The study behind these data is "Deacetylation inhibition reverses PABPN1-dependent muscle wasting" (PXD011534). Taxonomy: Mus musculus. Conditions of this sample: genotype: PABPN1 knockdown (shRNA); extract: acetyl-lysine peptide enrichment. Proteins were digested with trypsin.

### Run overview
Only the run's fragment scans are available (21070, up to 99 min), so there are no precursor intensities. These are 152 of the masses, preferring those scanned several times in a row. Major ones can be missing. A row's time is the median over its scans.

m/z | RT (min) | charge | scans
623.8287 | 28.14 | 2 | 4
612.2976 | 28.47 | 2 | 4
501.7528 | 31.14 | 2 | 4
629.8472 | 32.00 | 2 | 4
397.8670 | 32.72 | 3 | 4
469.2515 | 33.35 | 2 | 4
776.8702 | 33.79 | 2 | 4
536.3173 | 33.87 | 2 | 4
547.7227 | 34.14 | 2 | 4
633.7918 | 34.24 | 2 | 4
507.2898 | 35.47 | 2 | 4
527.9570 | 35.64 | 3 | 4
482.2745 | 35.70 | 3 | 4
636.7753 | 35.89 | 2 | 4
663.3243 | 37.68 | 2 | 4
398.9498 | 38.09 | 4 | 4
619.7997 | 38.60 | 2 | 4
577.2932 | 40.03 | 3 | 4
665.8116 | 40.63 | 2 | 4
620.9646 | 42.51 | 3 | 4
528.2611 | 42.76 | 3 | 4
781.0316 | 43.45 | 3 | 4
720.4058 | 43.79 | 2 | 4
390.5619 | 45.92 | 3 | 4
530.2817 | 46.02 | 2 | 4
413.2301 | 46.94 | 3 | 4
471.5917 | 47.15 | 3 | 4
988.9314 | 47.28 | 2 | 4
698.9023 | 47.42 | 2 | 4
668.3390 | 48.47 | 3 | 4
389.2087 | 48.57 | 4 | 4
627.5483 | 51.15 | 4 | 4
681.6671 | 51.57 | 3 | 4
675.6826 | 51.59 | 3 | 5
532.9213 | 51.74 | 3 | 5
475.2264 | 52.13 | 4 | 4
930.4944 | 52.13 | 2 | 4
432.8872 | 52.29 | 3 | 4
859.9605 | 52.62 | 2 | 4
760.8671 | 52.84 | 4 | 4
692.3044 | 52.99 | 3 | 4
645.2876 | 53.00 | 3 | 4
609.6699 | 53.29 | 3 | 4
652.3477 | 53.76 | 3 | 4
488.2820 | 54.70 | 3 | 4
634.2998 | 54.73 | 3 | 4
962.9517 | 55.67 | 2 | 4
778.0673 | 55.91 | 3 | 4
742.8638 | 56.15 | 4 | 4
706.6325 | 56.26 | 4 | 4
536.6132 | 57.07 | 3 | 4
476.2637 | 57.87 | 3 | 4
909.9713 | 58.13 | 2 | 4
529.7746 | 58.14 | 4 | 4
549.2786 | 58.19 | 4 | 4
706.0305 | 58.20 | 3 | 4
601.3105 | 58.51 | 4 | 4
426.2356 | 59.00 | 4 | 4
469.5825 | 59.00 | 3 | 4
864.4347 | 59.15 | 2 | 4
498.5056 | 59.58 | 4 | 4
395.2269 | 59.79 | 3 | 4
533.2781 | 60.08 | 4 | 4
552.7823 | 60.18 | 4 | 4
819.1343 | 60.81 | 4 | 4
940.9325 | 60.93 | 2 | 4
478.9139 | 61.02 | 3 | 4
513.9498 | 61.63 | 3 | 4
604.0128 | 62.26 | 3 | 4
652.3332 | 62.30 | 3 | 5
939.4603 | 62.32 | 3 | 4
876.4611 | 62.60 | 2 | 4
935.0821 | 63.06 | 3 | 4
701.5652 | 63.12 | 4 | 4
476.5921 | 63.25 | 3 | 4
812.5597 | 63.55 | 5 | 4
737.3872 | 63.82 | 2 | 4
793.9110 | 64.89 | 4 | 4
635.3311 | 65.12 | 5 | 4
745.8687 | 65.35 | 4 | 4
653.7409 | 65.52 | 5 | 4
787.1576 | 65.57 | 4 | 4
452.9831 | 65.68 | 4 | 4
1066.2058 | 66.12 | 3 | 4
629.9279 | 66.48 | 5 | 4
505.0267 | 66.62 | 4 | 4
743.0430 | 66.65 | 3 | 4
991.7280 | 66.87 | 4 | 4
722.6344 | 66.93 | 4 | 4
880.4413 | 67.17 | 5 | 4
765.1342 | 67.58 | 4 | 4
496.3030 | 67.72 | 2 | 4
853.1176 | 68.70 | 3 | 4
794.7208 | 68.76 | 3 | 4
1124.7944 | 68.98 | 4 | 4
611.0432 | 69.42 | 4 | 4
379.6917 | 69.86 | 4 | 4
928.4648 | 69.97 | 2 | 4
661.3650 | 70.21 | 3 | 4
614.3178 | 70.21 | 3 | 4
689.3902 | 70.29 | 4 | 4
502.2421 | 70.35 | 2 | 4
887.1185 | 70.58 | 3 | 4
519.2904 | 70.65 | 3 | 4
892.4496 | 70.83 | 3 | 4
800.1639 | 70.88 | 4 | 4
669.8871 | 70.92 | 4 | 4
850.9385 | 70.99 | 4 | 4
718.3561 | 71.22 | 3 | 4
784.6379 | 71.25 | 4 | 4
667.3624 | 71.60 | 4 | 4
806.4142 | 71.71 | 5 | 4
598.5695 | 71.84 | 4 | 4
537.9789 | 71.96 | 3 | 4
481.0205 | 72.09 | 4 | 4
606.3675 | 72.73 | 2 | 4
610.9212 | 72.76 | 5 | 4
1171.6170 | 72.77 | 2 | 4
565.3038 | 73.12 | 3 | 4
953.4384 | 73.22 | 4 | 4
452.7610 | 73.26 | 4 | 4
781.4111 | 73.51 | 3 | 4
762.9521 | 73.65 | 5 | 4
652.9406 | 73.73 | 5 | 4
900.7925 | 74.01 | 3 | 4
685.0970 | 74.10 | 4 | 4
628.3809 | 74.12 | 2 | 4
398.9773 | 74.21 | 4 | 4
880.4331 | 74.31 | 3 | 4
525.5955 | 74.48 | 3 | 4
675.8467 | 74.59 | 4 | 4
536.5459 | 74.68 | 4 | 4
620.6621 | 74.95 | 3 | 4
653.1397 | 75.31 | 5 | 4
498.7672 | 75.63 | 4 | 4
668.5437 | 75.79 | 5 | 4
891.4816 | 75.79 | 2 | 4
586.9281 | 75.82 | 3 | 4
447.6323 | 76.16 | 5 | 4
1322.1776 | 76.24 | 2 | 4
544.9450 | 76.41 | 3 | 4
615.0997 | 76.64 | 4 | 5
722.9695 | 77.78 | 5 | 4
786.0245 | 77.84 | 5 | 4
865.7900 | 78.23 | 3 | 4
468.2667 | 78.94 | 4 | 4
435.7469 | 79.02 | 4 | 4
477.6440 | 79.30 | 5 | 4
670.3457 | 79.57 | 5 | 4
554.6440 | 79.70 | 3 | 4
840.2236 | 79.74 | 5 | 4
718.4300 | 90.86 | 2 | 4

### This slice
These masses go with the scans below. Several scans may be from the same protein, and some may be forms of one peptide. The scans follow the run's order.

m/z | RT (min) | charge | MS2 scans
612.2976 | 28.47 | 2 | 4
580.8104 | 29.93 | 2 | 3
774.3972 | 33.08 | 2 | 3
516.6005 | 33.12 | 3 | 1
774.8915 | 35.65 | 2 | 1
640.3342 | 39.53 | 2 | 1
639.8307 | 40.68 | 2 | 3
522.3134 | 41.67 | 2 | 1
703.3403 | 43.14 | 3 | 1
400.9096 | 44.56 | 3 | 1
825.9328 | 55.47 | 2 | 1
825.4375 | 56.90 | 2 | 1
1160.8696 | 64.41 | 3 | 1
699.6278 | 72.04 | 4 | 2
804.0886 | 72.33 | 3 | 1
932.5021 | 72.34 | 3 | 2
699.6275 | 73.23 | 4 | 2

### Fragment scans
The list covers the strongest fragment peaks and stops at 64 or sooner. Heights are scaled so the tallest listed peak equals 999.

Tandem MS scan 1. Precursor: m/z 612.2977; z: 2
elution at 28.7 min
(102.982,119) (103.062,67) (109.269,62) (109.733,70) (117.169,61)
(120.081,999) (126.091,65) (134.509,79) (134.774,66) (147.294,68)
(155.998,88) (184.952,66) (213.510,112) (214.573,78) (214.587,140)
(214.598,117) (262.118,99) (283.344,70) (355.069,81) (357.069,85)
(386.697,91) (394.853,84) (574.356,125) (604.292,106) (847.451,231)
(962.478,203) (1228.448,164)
Leading candidate: FNDGTDEKK(ac)K
Reliability: uncertain, 45%
Not ruled out: FNDGTDEK(ac)KK, uncertain, 40%; FNDGTDEKKK(ac), outside chance, 5%
Protein: ATP synthase F(1) complex subunit alpha, mitochondrial (Atp5f1a, Q03265)
Peak identities (top candidate):
120.08 imm(F)
847.45 y7
962.48 y8
574.36 y4
262.12 b2
126.09 imm(K(ac)-NH3)

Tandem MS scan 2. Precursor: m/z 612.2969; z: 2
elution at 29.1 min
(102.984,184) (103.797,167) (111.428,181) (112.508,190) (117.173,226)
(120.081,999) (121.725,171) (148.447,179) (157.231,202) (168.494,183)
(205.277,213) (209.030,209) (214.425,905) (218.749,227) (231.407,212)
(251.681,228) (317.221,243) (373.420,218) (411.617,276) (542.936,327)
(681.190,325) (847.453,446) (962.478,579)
Leading candidate: FNDGTDEKK(ac)K
Reliability: favoured, 70%
Not ruled out: FNDGTDEK(ac)KK, outside chance, 10%; FNDGTDEKKK(ac), outside chance, 10%
Protein: ATP synthase F(1) complex subunit alpha, mitochondrial (Atp5f1a, Q03265)
Peak identities (top candidate):
120.08 imm(F)
962.48 y8
847.45 y7
317.22 y2

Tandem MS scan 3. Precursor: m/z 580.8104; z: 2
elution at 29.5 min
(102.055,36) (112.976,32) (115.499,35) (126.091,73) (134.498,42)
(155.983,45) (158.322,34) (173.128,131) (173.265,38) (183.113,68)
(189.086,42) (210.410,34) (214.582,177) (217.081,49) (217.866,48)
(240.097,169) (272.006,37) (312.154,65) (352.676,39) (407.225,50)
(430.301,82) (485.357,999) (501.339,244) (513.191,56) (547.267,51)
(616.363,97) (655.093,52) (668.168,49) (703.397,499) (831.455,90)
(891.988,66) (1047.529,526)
Leading candidate: ISEQSDAK(ac)LK
Reliability: favoured, 65%
Not ruled out: ISEQSDAKLK(ac), outside chance, 30%
Protein: ATP synthase F(1) complex subunit alpha, mitochondrial (Atp5f1a, Q03265)
Peak identities (top candidate):
1047.53 y9
703.40 y6
501.34 y4
173.13 a2
616.36 y5
831.46 y7
430.30 y3
126.09 imm(K(ac)-NH3)
183.11 b2-H2O
312.15 b3-H2O
407.23 y7-H2O^2
217.08 internal SE
189.09 internal SE-CO
102.06 imm(E)

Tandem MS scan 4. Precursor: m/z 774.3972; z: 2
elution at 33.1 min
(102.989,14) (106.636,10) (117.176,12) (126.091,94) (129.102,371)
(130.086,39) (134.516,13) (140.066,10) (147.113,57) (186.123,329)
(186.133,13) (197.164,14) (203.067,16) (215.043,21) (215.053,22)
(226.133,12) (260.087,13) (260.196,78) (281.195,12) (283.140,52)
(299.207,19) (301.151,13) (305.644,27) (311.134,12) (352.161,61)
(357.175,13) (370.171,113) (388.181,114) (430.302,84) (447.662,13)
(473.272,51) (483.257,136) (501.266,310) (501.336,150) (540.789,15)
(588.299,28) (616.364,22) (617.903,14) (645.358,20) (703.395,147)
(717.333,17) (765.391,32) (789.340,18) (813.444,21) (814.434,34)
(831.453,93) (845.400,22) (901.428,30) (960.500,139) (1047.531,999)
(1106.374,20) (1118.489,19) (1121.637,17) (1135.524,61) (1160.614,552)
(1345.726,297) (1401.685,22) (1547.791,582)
Leading candidate: SDGKISEQSDAK(ac)LK
Reliability: secure, 99%
Protein: ATP synthase F(1) complex subunit alpha, mitochondrial (Atp5f1a, Q03265)
Peak identities:
1047.53 y9
1547.79 parent
1160.61 y10
129.10 y1-H2O
186.12 internal GK
501.27 b5
1345.73 y12
501.34 y4
703.40 y6
960.50 y8
483.26 b5-H2O
388.18 b4
370.17 b4-H2O
126.09 imm(K(ac)-NH3)
831.45 y7
430.30 y3
260.20 y2
147.11 y1
473.27 a5
130.09 y1-NH3
814.43 y7-NH3
765.39 parent-H2O^2
588.30 b6
1401.69 b13
616.36 y5
845.40 b8
813.44 y7-H2O
1118.49 b11
299.21 internal GKI
717.33 b7
203.07 b2
260.09 b3
357.18 internal DAK(ac)
301.15 internal DGK

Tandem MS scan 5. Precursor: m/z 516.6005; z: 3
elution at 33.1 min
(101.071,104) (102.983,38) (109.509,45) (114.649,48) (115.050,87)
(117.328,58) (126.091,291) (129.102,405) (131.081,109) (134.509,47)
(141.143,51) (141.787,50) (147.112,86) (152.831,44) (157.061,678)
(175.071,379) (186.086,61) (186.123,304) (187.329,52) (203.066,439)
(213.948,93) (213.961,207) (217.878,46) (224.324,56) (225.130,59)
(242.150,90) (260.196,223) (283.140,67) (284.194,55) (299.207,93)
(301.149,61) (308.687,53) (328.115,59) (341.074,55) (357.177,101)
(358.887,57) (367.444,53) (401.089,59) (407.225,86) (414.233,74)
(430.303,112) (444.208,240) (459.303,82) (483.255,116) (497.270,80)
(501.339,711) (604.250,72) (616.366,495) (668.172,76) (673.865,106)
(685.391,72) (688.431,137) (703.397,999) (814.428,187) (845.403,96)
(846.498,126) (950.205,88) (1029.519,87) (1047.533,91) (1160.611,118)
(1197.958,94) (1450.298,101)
The same neutral mass as scan 4, in a different charge state and at about the same time. Recurring here: scan 4's y1, y2, y3, y4, y5, y6, y9 and y10.
Leading candidate: SDGKISEQSDAK(ac)LK
Reliability: secure, 99%
Protein: ATP synthase F(1) complex subunit alpha, mitochondrial (Atp5f1a, Q03265)
Peak identities:
703.40 y6
501.34 y4
616.37 y5
203.07 b2
129.10 y1-H2O
175.07 a2
186.12 internal GK
126.09 imm(K(ac)-NH3)
444.21 internal SDAK(ac)
260.20 y2
814.43 y7-NH3
1160.61 y10
483.26 b5-H2O
430.30 y3
101.07 imm(Q)
357.18 internal DAK(ac)
845.40 b8
299.21 internal GKI
1047.53 y9
242.15 internal AK(ac)
1029.52 y9-H2O
147.11 y1
407.23 y7-H2O^2
414.23 internal DGKI
685.39 y6-H2O
301.15 internal DGK
308.69 y5^2

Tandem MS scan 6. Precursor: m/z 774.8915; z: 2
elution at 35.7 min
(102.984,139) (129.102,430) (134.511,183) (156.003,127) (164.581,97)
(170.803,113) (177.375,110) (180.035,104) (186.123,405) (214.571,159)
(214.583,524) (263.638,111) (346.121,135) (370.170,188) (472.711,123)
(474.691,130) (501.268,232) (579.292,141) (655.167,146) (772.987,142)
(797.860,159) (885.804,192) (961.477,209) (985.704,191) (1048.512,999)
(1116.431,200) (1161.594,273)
Leading candidate: SDGKISEQSDAK(carb)LK
Reliability: outside chance, 35%
Protein: ATP synthase F(1) complex subunit alpha, mitochondrial (Atp5f1a, Q03265), if the peptide is right
Peak identities:
1048.51 y9
129.10 y1-H2O
1161.59 y10
501.27 b5
961.48 y8
370.17 b4-H2O

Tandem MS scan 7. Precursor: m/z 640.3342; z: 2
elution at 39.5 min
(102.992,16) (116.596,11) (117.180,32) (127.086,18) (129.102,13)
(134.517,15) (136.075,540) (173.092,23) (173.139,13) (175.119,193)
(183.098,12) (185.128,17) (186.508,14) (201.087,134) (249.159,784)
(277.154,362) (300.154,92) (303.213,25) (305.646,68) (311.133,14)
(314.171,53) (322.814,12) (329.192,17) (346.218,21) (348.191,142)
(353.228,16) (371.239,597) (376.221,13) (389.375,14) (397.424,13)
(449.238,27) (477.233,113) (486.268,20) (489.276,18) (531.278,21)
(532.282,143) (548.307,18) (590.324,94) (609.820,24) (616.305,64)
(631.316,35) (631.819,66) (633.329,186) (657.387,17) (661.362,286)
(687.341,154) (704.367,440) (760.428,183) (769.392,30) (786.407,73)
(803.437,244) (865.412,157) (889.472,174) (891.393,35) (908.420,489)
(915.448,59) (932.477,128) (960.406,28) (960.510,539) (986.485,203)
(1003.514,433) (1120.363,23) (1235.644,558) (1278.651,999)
Leading candidate: YLAEVATGEK(carb)R
Reliability: probable, 90%
Protein: 14-3-3 protein gamma (Ywhag, P61982)
Peak identities:
249.16 a2
136.08 imm(Y)
704.37 y6
1003.51 y9
277.15 b2
803.44 y7
986.49 y9-NH3
175.12 y1
633.33 y5
687.34 y6-NH3
532.28 y4
348.19 b3
201.09 internal AE
932.48 y8
477.23 b4
300.15 internal AEV
786.41 y7-NH3
631.82 parent-NH3^2
616.31 y5-NH3
915.45 y8-NH3
314.17 internal LAE
449.24 a4
173.09 internal AT
346.22 y2
185.13 internal LA
329.19 y2-NH3

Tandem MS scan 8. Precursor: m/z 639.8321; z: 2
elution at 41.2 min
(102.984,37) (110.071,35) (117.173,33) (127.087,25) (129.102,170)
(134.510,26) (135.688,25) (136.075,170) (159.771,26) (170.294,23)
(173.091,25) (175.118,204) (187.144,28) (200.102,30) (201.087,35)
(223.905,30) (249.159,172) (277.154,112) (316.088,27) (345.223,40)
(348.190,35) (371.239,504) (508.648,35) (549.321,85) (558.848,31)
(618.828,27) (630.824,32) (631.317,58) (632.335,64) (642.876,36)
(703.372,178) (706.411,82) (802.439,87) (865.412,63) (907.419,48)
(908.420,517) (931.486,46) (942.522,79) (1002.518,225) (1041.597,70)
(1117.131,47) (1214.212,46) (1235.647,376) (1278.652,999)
Compared with scan 7, the neutral mass is about 1.00 Da lighter. Shared peaks include that scan's b2, b3 and y1. Moved by the same mass: scan 7's y2 to 345.22, y5 to 632.34, y6 to 703.37, y7 to 802.44, y8 to 931.49.
Leading candidate: YLAEVATGEK(ac)R
Reliability: probable, 90%
Protein: 14-3-3 protein gamma (Ywhag, P61982)
Peak identities:
1002.52 y9
175.12 y1
703.37 y6
249.16 a2
136.08 imm(Y)
277.15 b2
802.44 y7
632.34 y5
631.32 parent-NH3^2
931.49 y8
345.22 y2
348.19 b3

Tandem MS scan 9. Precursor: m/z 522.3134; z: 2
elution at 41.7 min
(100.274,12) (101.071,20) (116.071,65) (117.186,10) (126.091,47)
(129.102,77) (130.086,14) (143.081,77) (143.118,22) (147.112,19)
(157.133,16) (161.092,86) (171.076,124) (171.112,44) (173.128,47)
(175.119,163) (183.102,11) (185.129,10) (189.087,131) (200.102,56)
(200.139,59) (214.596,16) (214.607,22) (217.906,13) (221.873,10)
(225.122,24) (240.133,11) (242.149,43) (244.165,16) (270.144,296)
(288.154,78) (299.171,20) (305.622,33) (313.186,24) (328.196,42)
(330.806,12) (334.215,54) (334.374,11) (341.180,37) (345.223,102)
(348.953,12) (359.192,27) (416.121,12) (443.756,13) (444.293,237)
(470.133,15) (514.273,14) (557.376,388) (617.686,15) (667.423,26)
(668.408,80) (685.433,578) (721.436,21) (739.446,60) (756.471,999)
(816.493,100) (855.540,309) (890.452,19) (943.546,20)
Leading candidate: STVAQLVK(ac)R
Reliability: secure, 99%
Protein: ATP synthase F(1) complex subunit alpha, mitochondrial (Atp5f1a, Q03265)
Peak identities:
756.47 y6
685.43 y5
557.38 y4
855.54 y7
270.14 b3-H2O
444.29 y3
175.12 y1
189.09 b2
171.08 b2-H2O
345.22 y2
161.09 a2
668.41 y5-NH3
288.15 b3
739.45 y6-NH3
200.10 internal AQ
126.09 imm(K(ac)-NH3)
171.11 internal VA
242.15 internal QL
328.20 y2-NH3
341.18 b4-H2O
359.19 b4
313.19 internal AQL
143.12 imm(K(ac))
299.17 internal VAQ
101.07 imm(Q)

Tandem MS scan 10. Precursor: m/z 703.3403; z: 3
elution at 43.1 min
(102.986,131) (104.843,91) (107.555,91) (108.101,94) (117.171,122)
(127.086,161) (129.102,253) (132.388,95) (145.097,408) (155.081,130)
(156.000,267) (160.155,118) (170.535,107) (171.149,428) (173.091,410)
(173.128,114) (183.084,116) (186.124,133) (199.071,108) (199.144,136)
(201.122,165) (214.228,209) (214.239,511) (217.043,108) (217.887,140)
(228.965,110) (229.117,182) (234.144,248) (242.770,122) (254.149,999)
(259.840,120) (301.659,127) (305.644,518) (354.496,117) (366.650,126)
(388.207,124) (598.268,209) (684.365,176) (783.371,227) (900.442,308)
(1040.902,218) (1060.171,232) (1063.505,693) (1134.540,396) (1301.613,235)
Leading candidate: ATVVESSEK(ac)AYSEAHEISK as its M+1 isotope
Reliability: probable, 90%
Protein: 14-3-3 protein gamma (Ywhag, P61982)
Peak identities:
254.15 b3-H2O
1063.51 y9
173.09 b2
145.10 a2
1134.54 y10
900.44 y8
129.10 y1-H2O
234.14 y2
684.37 y6
155.08 b2-H2O

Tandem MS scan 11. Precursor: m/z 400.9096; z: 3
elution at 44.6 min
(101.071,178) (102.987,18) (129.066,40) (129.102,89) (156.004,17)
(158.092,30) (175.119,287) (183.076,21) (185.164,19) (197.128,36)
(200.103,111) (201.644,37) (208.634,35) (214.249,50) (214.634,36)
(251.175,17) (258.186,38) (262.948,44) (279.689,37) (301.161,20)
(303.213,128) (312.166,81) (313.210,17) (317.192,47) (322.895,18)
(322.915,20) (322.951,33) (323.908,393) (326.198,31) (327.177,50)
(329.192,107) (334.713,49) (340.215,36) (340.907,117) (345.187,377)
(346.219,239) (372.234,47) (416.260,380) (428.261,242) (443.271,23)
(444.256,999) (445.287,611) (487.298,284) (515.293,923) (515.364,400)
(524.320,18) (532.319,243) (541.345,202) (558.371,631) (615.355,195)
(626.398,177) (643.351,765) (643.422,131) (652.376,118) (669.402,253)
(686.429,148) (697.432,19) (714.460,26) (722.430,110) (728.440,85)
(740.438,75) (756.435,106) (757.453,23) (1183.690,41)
Leading candidate: RSTVAQLVK(carb)R
Reliability: probable, 90%
Protein: ATP synthase F(1) complex subunit alpha, mitochondrial (Atp5f1a, Q03265)
Peak identities:
444.26 b4
515.29 b5
643.35 b6
558.37 y4
445.29 y3
416.26 a4
345.19 b3
175.12 y1
487.30 a5
669.40 y5-NH3
346.22 y2
541.35 y4-NH3
615.36 a6
101.07 imm(Q)
686.43 y5
200.10 internal AQ
329.19 y2-NH3
756.44 b7
728.44 a7
740.44 y6-NH3
327.18 b3-H2O
317.19 a3
279.69 y4^2
214.63 y3-NH3^2
158.09 y1-NH3

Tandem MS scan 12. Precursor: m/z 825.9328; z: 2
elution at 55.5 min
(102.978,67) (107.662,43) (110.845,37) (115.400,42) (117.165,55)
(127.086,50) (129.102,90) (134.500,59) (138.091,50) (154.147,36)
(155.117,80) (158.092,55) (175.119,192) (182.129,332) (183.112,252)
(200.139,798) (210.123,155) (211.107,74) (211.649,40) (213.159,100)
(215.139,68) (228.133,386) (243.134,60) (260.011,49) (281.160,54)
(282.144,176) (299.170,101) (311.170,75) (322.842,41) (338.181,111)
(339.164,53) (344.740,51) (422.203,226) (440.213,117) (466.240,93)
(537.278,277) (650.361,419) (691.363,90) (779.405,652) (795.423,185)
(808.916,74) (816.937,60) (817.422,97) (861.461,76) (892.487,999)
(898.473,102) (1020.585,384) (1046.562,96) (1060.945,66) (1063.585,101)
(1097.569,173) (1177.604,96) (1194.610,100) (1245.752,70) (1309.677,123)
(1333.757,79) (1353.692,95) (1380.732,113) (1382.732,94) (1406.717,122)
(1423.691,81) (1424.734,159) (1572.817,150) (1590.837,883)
Leading candidate: QVAGTMK(ac)LELAQYR as its M+1 isotope
Reliability: secure, 99%
Protein: ATP synthase F(1) complex subunit alpha, mitochondrial (Atp5f1a, Q03265)
Peak identities:
892.49 y7
200.14 a2
779.41 y6
650.36 y5
228.13 b2
537.28 y4
175.12 y1
282.14 b3-NH3
210.12 b2-H2O
440.21 b5-NH3
338.18 y2
299.17 b3
466.24 y3
211.11 b2-NH3
215.14 internal LE-CO
243.13 internal LE
158.09 y1-NH3
281.16 b3-H2O
339.16 b4-NH3

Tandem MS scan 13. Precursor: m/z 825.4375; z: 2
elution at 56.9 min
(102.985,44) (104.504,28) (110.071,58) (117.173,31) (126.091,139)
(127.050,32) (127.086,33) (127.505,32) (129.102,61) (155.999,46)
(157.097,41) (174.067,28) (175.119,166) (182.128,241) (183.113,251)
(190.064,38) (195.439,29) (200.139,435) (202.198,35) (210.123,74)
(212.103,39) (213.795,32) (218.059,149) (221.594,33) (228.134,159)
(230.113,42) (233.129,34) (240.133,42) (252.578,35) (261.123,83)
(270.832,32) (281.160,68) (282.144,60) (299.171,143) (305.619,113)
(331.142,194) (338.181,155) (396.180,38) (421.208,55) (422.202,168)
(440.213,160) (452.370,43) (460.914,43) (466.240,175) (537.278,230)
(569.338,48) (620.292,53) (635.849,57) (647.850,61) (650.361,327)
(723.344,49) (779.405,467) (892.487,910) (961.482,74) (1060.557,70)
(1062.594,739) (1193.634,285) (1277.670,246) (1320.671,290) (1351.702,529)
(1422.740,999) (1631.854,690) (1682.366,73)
Leading candidate: QVAGTMK(ac)LELAQYR
Reliability: secure, 99%
Protein: ATP synthase F(1) complex subunit alpha, mitochondrial (Atp5f1a, Q03265)
Peak identities:
1422.74 y12
892.49 y7
1062.59 y8
1351.70 y11
779.41 y6
200.14 a2
650.36 y5
1193.63 y9
537.28 y4
466.24 y3
175.12 y1
440.21 b5-NH3
228.13 b2
338.18 y2
299.17 b3
126.09 imm(K(ac)-NH3)
210.12 b2-H2O
281.16 b3-H2O
647.85 y10^2
282.14 b3-NH3
230.11 internal AGT
212.10 internal AGT-H2O

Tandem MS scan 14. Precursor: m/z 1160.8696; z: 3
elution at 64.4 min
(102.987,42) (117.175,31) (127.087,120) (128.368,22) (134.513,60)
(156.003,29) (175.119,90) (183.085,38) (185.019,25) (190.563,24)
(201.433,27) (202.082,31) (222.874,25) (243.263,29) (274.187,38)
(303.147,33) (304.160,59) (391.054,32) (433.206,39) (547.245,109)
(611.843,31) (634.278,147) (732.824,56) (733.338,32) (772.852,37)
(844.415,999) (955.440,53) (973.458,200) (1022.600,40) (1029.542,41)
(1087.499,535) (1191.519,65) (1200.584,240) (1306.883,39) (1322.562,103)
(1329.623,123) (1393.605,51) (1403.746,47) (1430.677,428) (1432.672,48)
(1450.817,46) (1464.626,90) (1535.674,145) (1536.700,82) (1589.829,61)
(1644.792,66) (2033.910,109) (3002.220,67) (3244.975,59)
Leading candidate: LAEQAERYDDMAAAMK(ac)NVTELNEPLSNEER as its M+1 isotope
Reliability: favoured, 75%
Not ruled out: LAEQAERYDDMAAAMK(ac)N(deam)VTELNEPLSNEER, outside chance, 25%
Protein: 14-3-3 protein gamma (Ywhag, P61982)
Peak identities (top candidate):
844.42 y7
1087.50 y9
1430.68 y12
1200.58 y10
973.46 y8
634.28 y5
1535.67 b14
1329.62 y11
547.25 y4
1322.56 b11
1464.63 b13
175.12 y1
1191.52 b10
304.16 y2
732.82 b13^2
955.44 y8-H2O
1393.61 b12
433.21 y3
202.08 internal SN

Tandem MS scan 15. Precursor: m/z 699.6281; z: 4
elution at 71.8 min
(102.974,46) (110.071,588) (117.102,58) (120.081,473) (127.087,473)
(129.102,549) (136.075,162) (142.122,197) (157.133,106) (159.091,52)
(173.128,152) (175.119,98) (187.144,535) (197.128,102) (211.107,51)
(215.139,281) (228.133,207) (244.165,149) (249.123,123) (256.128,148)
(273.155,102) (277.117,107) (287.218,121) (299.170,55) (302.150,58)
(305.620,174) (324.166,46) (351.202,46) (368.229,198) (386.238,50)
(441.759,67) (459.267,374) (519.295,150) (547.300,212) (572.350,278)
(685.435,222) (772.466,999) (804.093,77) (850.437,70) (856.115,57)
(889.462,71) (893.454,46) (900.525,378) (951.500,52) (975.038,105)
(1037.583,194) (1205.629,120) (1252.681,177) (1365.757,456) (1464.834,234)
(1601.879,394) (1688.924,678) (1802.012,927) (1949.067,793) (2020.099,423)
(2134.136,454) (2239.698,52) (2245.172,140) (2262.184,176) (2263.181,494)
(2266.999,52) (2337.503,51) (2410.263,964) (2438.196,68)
Leading candidate: ITK(ac)FENAFLSHVISQHQSLLGNIR as its M+1 isotope
Reliability: probable, 95%
Protein: ATP synthase F(1) complex subunit alpha, mitochondrial (Atp5f1a, Q03265)
Peak identities:
772.47 y7
2410.26 y21
1802.01 y16
1949.07 y17
1688.92 y15
110.07 imm(H)
187.14 a2
2263.18 y20
120.08 imm(F)
1365.76 y12
2134.14 y19
2020.10 y18
1601.88 y14
900.53 y8
459.27 y4
215.14 b2
572.35 y5
1464.83 y13
685.44 y6
228.13 internal NI
1037.58 y9
1252.68 y11
519.30 y9^2
2245.17 y20-H2O
249.12 internal FE-CO
1205.63 y21^2
277.12 internal FE
975.04 y17^2
197.13 b2-H2O
175.12 y1
804.09 y21^3
441.76 y8-H2O^2
324.17 internal SHV

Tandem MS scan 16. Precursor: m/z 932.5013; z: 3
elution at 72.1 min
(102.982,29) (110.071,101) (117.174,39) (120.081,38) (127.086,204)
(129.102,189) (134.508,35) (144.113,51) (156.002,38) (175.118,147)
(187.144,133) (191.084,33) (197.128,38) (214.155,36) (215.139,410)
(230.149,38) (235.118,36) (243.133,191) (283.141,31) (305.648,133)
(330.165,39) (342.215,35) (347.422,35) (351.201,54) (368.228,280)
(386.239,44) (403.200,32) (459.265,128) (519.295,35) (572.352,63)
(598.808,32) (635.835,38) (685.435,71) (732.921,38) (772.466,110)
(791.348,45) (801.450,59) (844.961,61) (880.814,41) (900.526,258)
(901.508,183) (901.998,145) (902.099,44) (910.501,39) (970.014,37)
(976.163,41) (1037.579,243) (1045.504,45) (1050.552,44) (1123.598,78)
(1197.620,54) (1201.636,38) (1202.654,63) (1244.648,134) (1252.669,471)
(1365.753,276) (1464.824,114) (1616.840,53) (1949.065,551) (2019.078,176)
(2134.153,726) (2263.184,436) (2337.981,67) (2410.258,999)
Leading candidate: ITK(ac)FENAFLSHVISQHQSLLGNIR as its M+1 isotope
Reliability: secure, 98%
Protein: ATP synthase F(1) complex subunit alpha, mitochondrial (Atp5f1a, Q03265)
Peak identities:
2410.26 y21
2134.15 y19
1949.07 y17
1252.67 y11
2263.18 y20
215.14 b2
1365.75 y12
900.53 y8
1037.58 y9
901.51 y16^2
175.12 y1
187.14 a2
459.27 y4
1464.82 y13
772.47 y7
110.07 imm(H)
1123.60 y20-NH3^2
685.44 y6
572.35 y5
844.96 y15^2
801.45 y14^2
197.13 b2-H2O
120.08 imm(F)
732.92 y13^2
519.30 y9^2

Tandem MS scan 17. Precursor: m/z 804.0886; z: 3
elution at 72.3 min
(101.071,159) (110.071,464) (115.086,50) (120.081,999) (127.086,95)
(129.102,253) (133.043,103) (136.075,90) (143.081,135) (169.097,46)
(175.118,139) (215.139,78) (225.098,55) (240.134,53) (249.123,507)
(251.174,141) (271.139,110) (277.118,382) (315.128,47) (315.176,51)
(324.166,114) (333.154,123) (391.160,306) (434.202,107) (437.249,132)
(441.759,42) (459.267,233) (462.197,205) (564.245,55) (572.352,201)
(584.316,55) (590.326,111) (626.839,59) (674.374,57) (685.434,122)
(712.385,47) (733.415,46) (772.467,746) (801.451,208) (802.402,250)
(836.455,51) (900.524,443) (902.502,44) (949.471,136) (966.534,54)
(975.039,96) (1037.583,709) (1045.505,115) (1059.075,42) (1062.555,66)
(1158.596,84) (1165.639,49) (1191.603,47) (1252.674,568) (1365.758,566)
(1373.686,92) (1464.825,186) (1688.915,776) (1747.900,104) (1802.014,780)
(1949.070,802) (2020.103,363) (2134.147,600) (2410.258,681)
Leading candidate: FENAFLSHVISQHQSLLGNIR
Reliability: secure, 99%
Protein: ATP synthase F(1) complex subunit alpha, mitochondrial (Atp5f1a, Q03265)
Peak identities:
120.08 imm(F)
1949.07 y17
1802.01 y16
1688.92 y15
772.47 y7
1037.58 y9
2410.26 parent
2134.15 y19
1252.67 y11
1365.76 y12
249.12 a2
110.07 imm(H)
900.52 y8
277.12 b2
2020.10 y18
391.16 b3
459.27 y4
801.45 y14^2
462.20 b4
572.35 y5
1464.83 y13
101.07 imm(Q)
175.12 y1
437.25 internal LSHV
333.15 internal NAF
685.43 y6
1045.51 b9
324.17 internal SHV
434.20 a4
975.04 y17^2
1373.69 b12
1158.60 b10
626.84 y11^2
674.37 y12-H2O^2
225.10 internal SH
836.46 y15-NH3^2
1165.64 y10
315.13 internal ENA
441.76 y8-H2O^2

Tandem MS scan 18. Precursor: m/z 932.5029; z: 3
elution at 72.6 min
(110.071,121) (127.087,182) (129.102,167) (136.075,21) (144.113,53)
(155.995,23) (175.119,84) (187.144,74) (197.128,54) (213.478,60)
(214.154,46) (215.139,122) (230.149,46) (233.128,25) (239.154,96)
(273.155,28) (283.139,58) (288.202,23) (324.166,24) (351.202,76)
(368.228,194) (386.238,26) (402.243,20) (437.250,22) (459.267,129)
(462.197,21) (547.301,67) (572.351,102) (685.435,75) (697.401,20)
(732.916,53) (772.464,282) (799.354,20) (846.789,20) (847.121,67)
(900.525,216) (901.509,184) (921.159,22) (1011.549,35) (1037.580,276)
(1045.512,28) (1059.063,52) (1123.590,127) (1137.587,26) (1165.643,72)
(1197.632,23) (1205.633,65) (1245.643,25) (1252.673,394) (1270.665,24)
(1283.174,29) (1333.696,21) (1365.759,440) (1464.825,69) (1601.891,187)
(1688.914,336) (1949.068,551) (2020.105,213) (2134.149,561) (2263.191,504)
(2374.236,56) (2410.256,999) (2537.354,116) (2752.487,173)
Leading candidate: ITK(ac)FENAFLSHVISQHQSLLGNIR as its M+1 isotope
Reliability: secure, 99%
Protein: ATP synthase F(1) complex subunit alpha, mitochondrial (Atp5f1a, Q03265)
Peak identities:
2410.26 y21
2134.15 y19
1949.07 y17
2263.19 y20
1365.76 y12
1252.67 y11
1688.91 y15
772.46 y7
1037.58 y9
900.53 y8
2020.11 y18
1601.89 y14
901.51 y16^2
459.27 y4
1123.59 y20-NH3^2
215.14 b2
110.07 imm(H)
572.35 y5
175.12 y1
685.44 y6
187.14 a2
1165.64 y10
1464.83 y13
1205.63 y21^2
197.13 b2-H2O
732.92 y13^2
1059.06 y19-NH3^2
1245.64 b22-NH3^2
324.17 internal SHV
288.20 y2
437.25 internal LSHV
462.20 internal FENA
402.24 y3

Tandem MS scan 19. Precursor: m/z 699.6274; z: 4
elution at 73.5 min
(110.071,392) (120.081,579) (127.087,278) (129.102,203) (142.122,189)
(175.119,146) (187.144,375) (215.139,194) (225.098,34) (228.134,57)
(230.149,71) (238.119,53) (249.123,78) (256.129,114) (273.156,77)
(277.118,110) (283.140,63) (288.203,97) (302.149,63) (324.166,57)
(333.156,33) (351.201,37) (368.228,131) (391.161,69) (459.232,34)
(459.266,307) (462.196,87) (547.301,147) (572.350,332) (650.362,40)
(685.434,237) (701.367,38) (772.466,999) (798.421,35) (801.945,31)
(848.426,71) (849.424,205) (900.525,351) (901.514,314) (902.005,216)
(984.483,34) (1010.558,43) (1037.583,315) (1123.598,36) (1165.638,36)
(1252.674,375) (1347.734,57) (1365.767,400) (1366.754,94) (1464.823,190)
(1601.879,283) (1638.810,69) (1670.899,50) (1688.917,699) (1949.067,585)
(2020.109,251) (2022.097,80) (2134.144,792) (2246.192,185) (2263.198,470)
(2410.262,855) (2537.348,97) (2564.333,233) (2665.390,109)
Leading candidate: ITK(ac)FENAFLSHVISQHQSLLGNIR as its M+1 isotope
Reliability: probable, 90%
Not ruled out: ITK(ac)FEN(deam)AFLSHVISQHQSLLGNIR, outside chance, 10%
Protein: ATP synthase F(1) complex subunit alpha, mitochondrial (Atp5f1a, Q03265)
Peak identities (top candidate):
772.47 y7
2410.26 y21
2134.14 y19
1688.92 y15
1949.07 y17
120.08 imm(F)
2263.20 y20
1365.77 y12
110.07 imm(H)
187.14 a2
1252.67 y11
900.53 y8
572.35 y5
1037.58 y9
459.27 y4
1601.88 y14
2020.11 y18
685.43 y6
215.14 b2
1464.82 y13
175.12 y1
277.12 internal FE
288.20 y2
462.20 internal FENA
249.12 internal FE-CO
391.16 internal FEN
324.17 internal SHV
228.13 internal NI
1347.73 y12-H2O
1670.90 y15-H2O
1010.56 y18^2
650.36 y17^3
1165.64 y10
1123.60 y20-NH3^2
798.42 b21^3
225.10 internal SH
333.16 internal NAF

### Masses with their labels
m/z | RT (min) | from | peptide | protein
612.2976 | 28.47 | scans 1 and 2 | FNDGTDEKK(ac)K (site uncertain) | Atp5f1a
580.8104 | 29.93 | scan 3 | ISEQSDAK(ac)LK (site uncertain) | Atp5f1a
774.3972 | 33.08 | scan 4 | SDGKISEQSDAK(ac)LK | Atp5f1a
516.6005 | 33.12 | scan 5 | SDGKISEQSDAK(ac)LK | Atp5f1a
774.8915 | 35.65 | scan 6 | SDGKISEQSDAK(carb)LK (only a guess) | Atp5f1a, if the peptide is right
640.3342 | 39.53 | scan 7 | YLAEVATGEK(carb)R | Ywhag
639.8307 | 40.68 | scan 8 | YLAEVATGEK(ac)R | Ywhag
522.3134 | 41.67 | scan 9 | STVAQLVK(ac)R | Atp5f1a
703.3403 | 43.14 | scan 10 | ATVVESSEK(ac)AYSEAHEISK as its M+1 isotope | Ywhag
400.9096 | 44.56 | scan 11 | RSTVAQLVK(carb)R | Atp5f1a
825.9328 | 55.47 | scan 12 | QVAGTMK(ac)LELAQYR as its M+1 isotope | Atp5f1a
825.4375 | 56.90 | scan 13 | QVAGTMK(ac)LELAQYR | Atp5f1a
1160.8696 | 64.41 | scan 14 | LAEQAERYDDMAAAMK(ac)NVTELNEPLSNEER as its M+1 isotope (uncertain) | Ywhag
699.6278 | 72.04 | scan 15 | ITK(ac)FENAFLSHVISQHQSLLGNIR as its M+1 isotope | Atp5f1a
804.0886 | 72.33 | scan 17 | FENAFLSHVISQHQSLLGNIR | Atp5f1a
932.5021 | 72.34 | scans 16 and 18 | ITK(ac)FENAFLSHVISQHQSLLGNIR as its M+1 isotope | Atp5f1a
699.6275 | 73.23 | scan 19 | ITK(ac)FENAFLSHVISQHQSLLGNIR as its M+1 isotope | Atp5f1a

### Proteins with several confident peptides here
- Scans 1, 2, 3, 4, 5, 9, 11, 12, 13, 15, 16, 17, 18 and 19: 8 peptides of ATP synthase F(1) complex subunit alpha, mitochondrial (Atp5f1a, Q03265). These scans cover residues 232-241, 253-262, 428-441 and 504-541 of its 553 residues. Scan 6 may belong here too.
- Scans 7, 8, 10 and 14: 3 peptides of 14-3-3 protein gamma (Ywhag, P61982). These scans cover residues 13-42 and 133-162 of its 247 residues.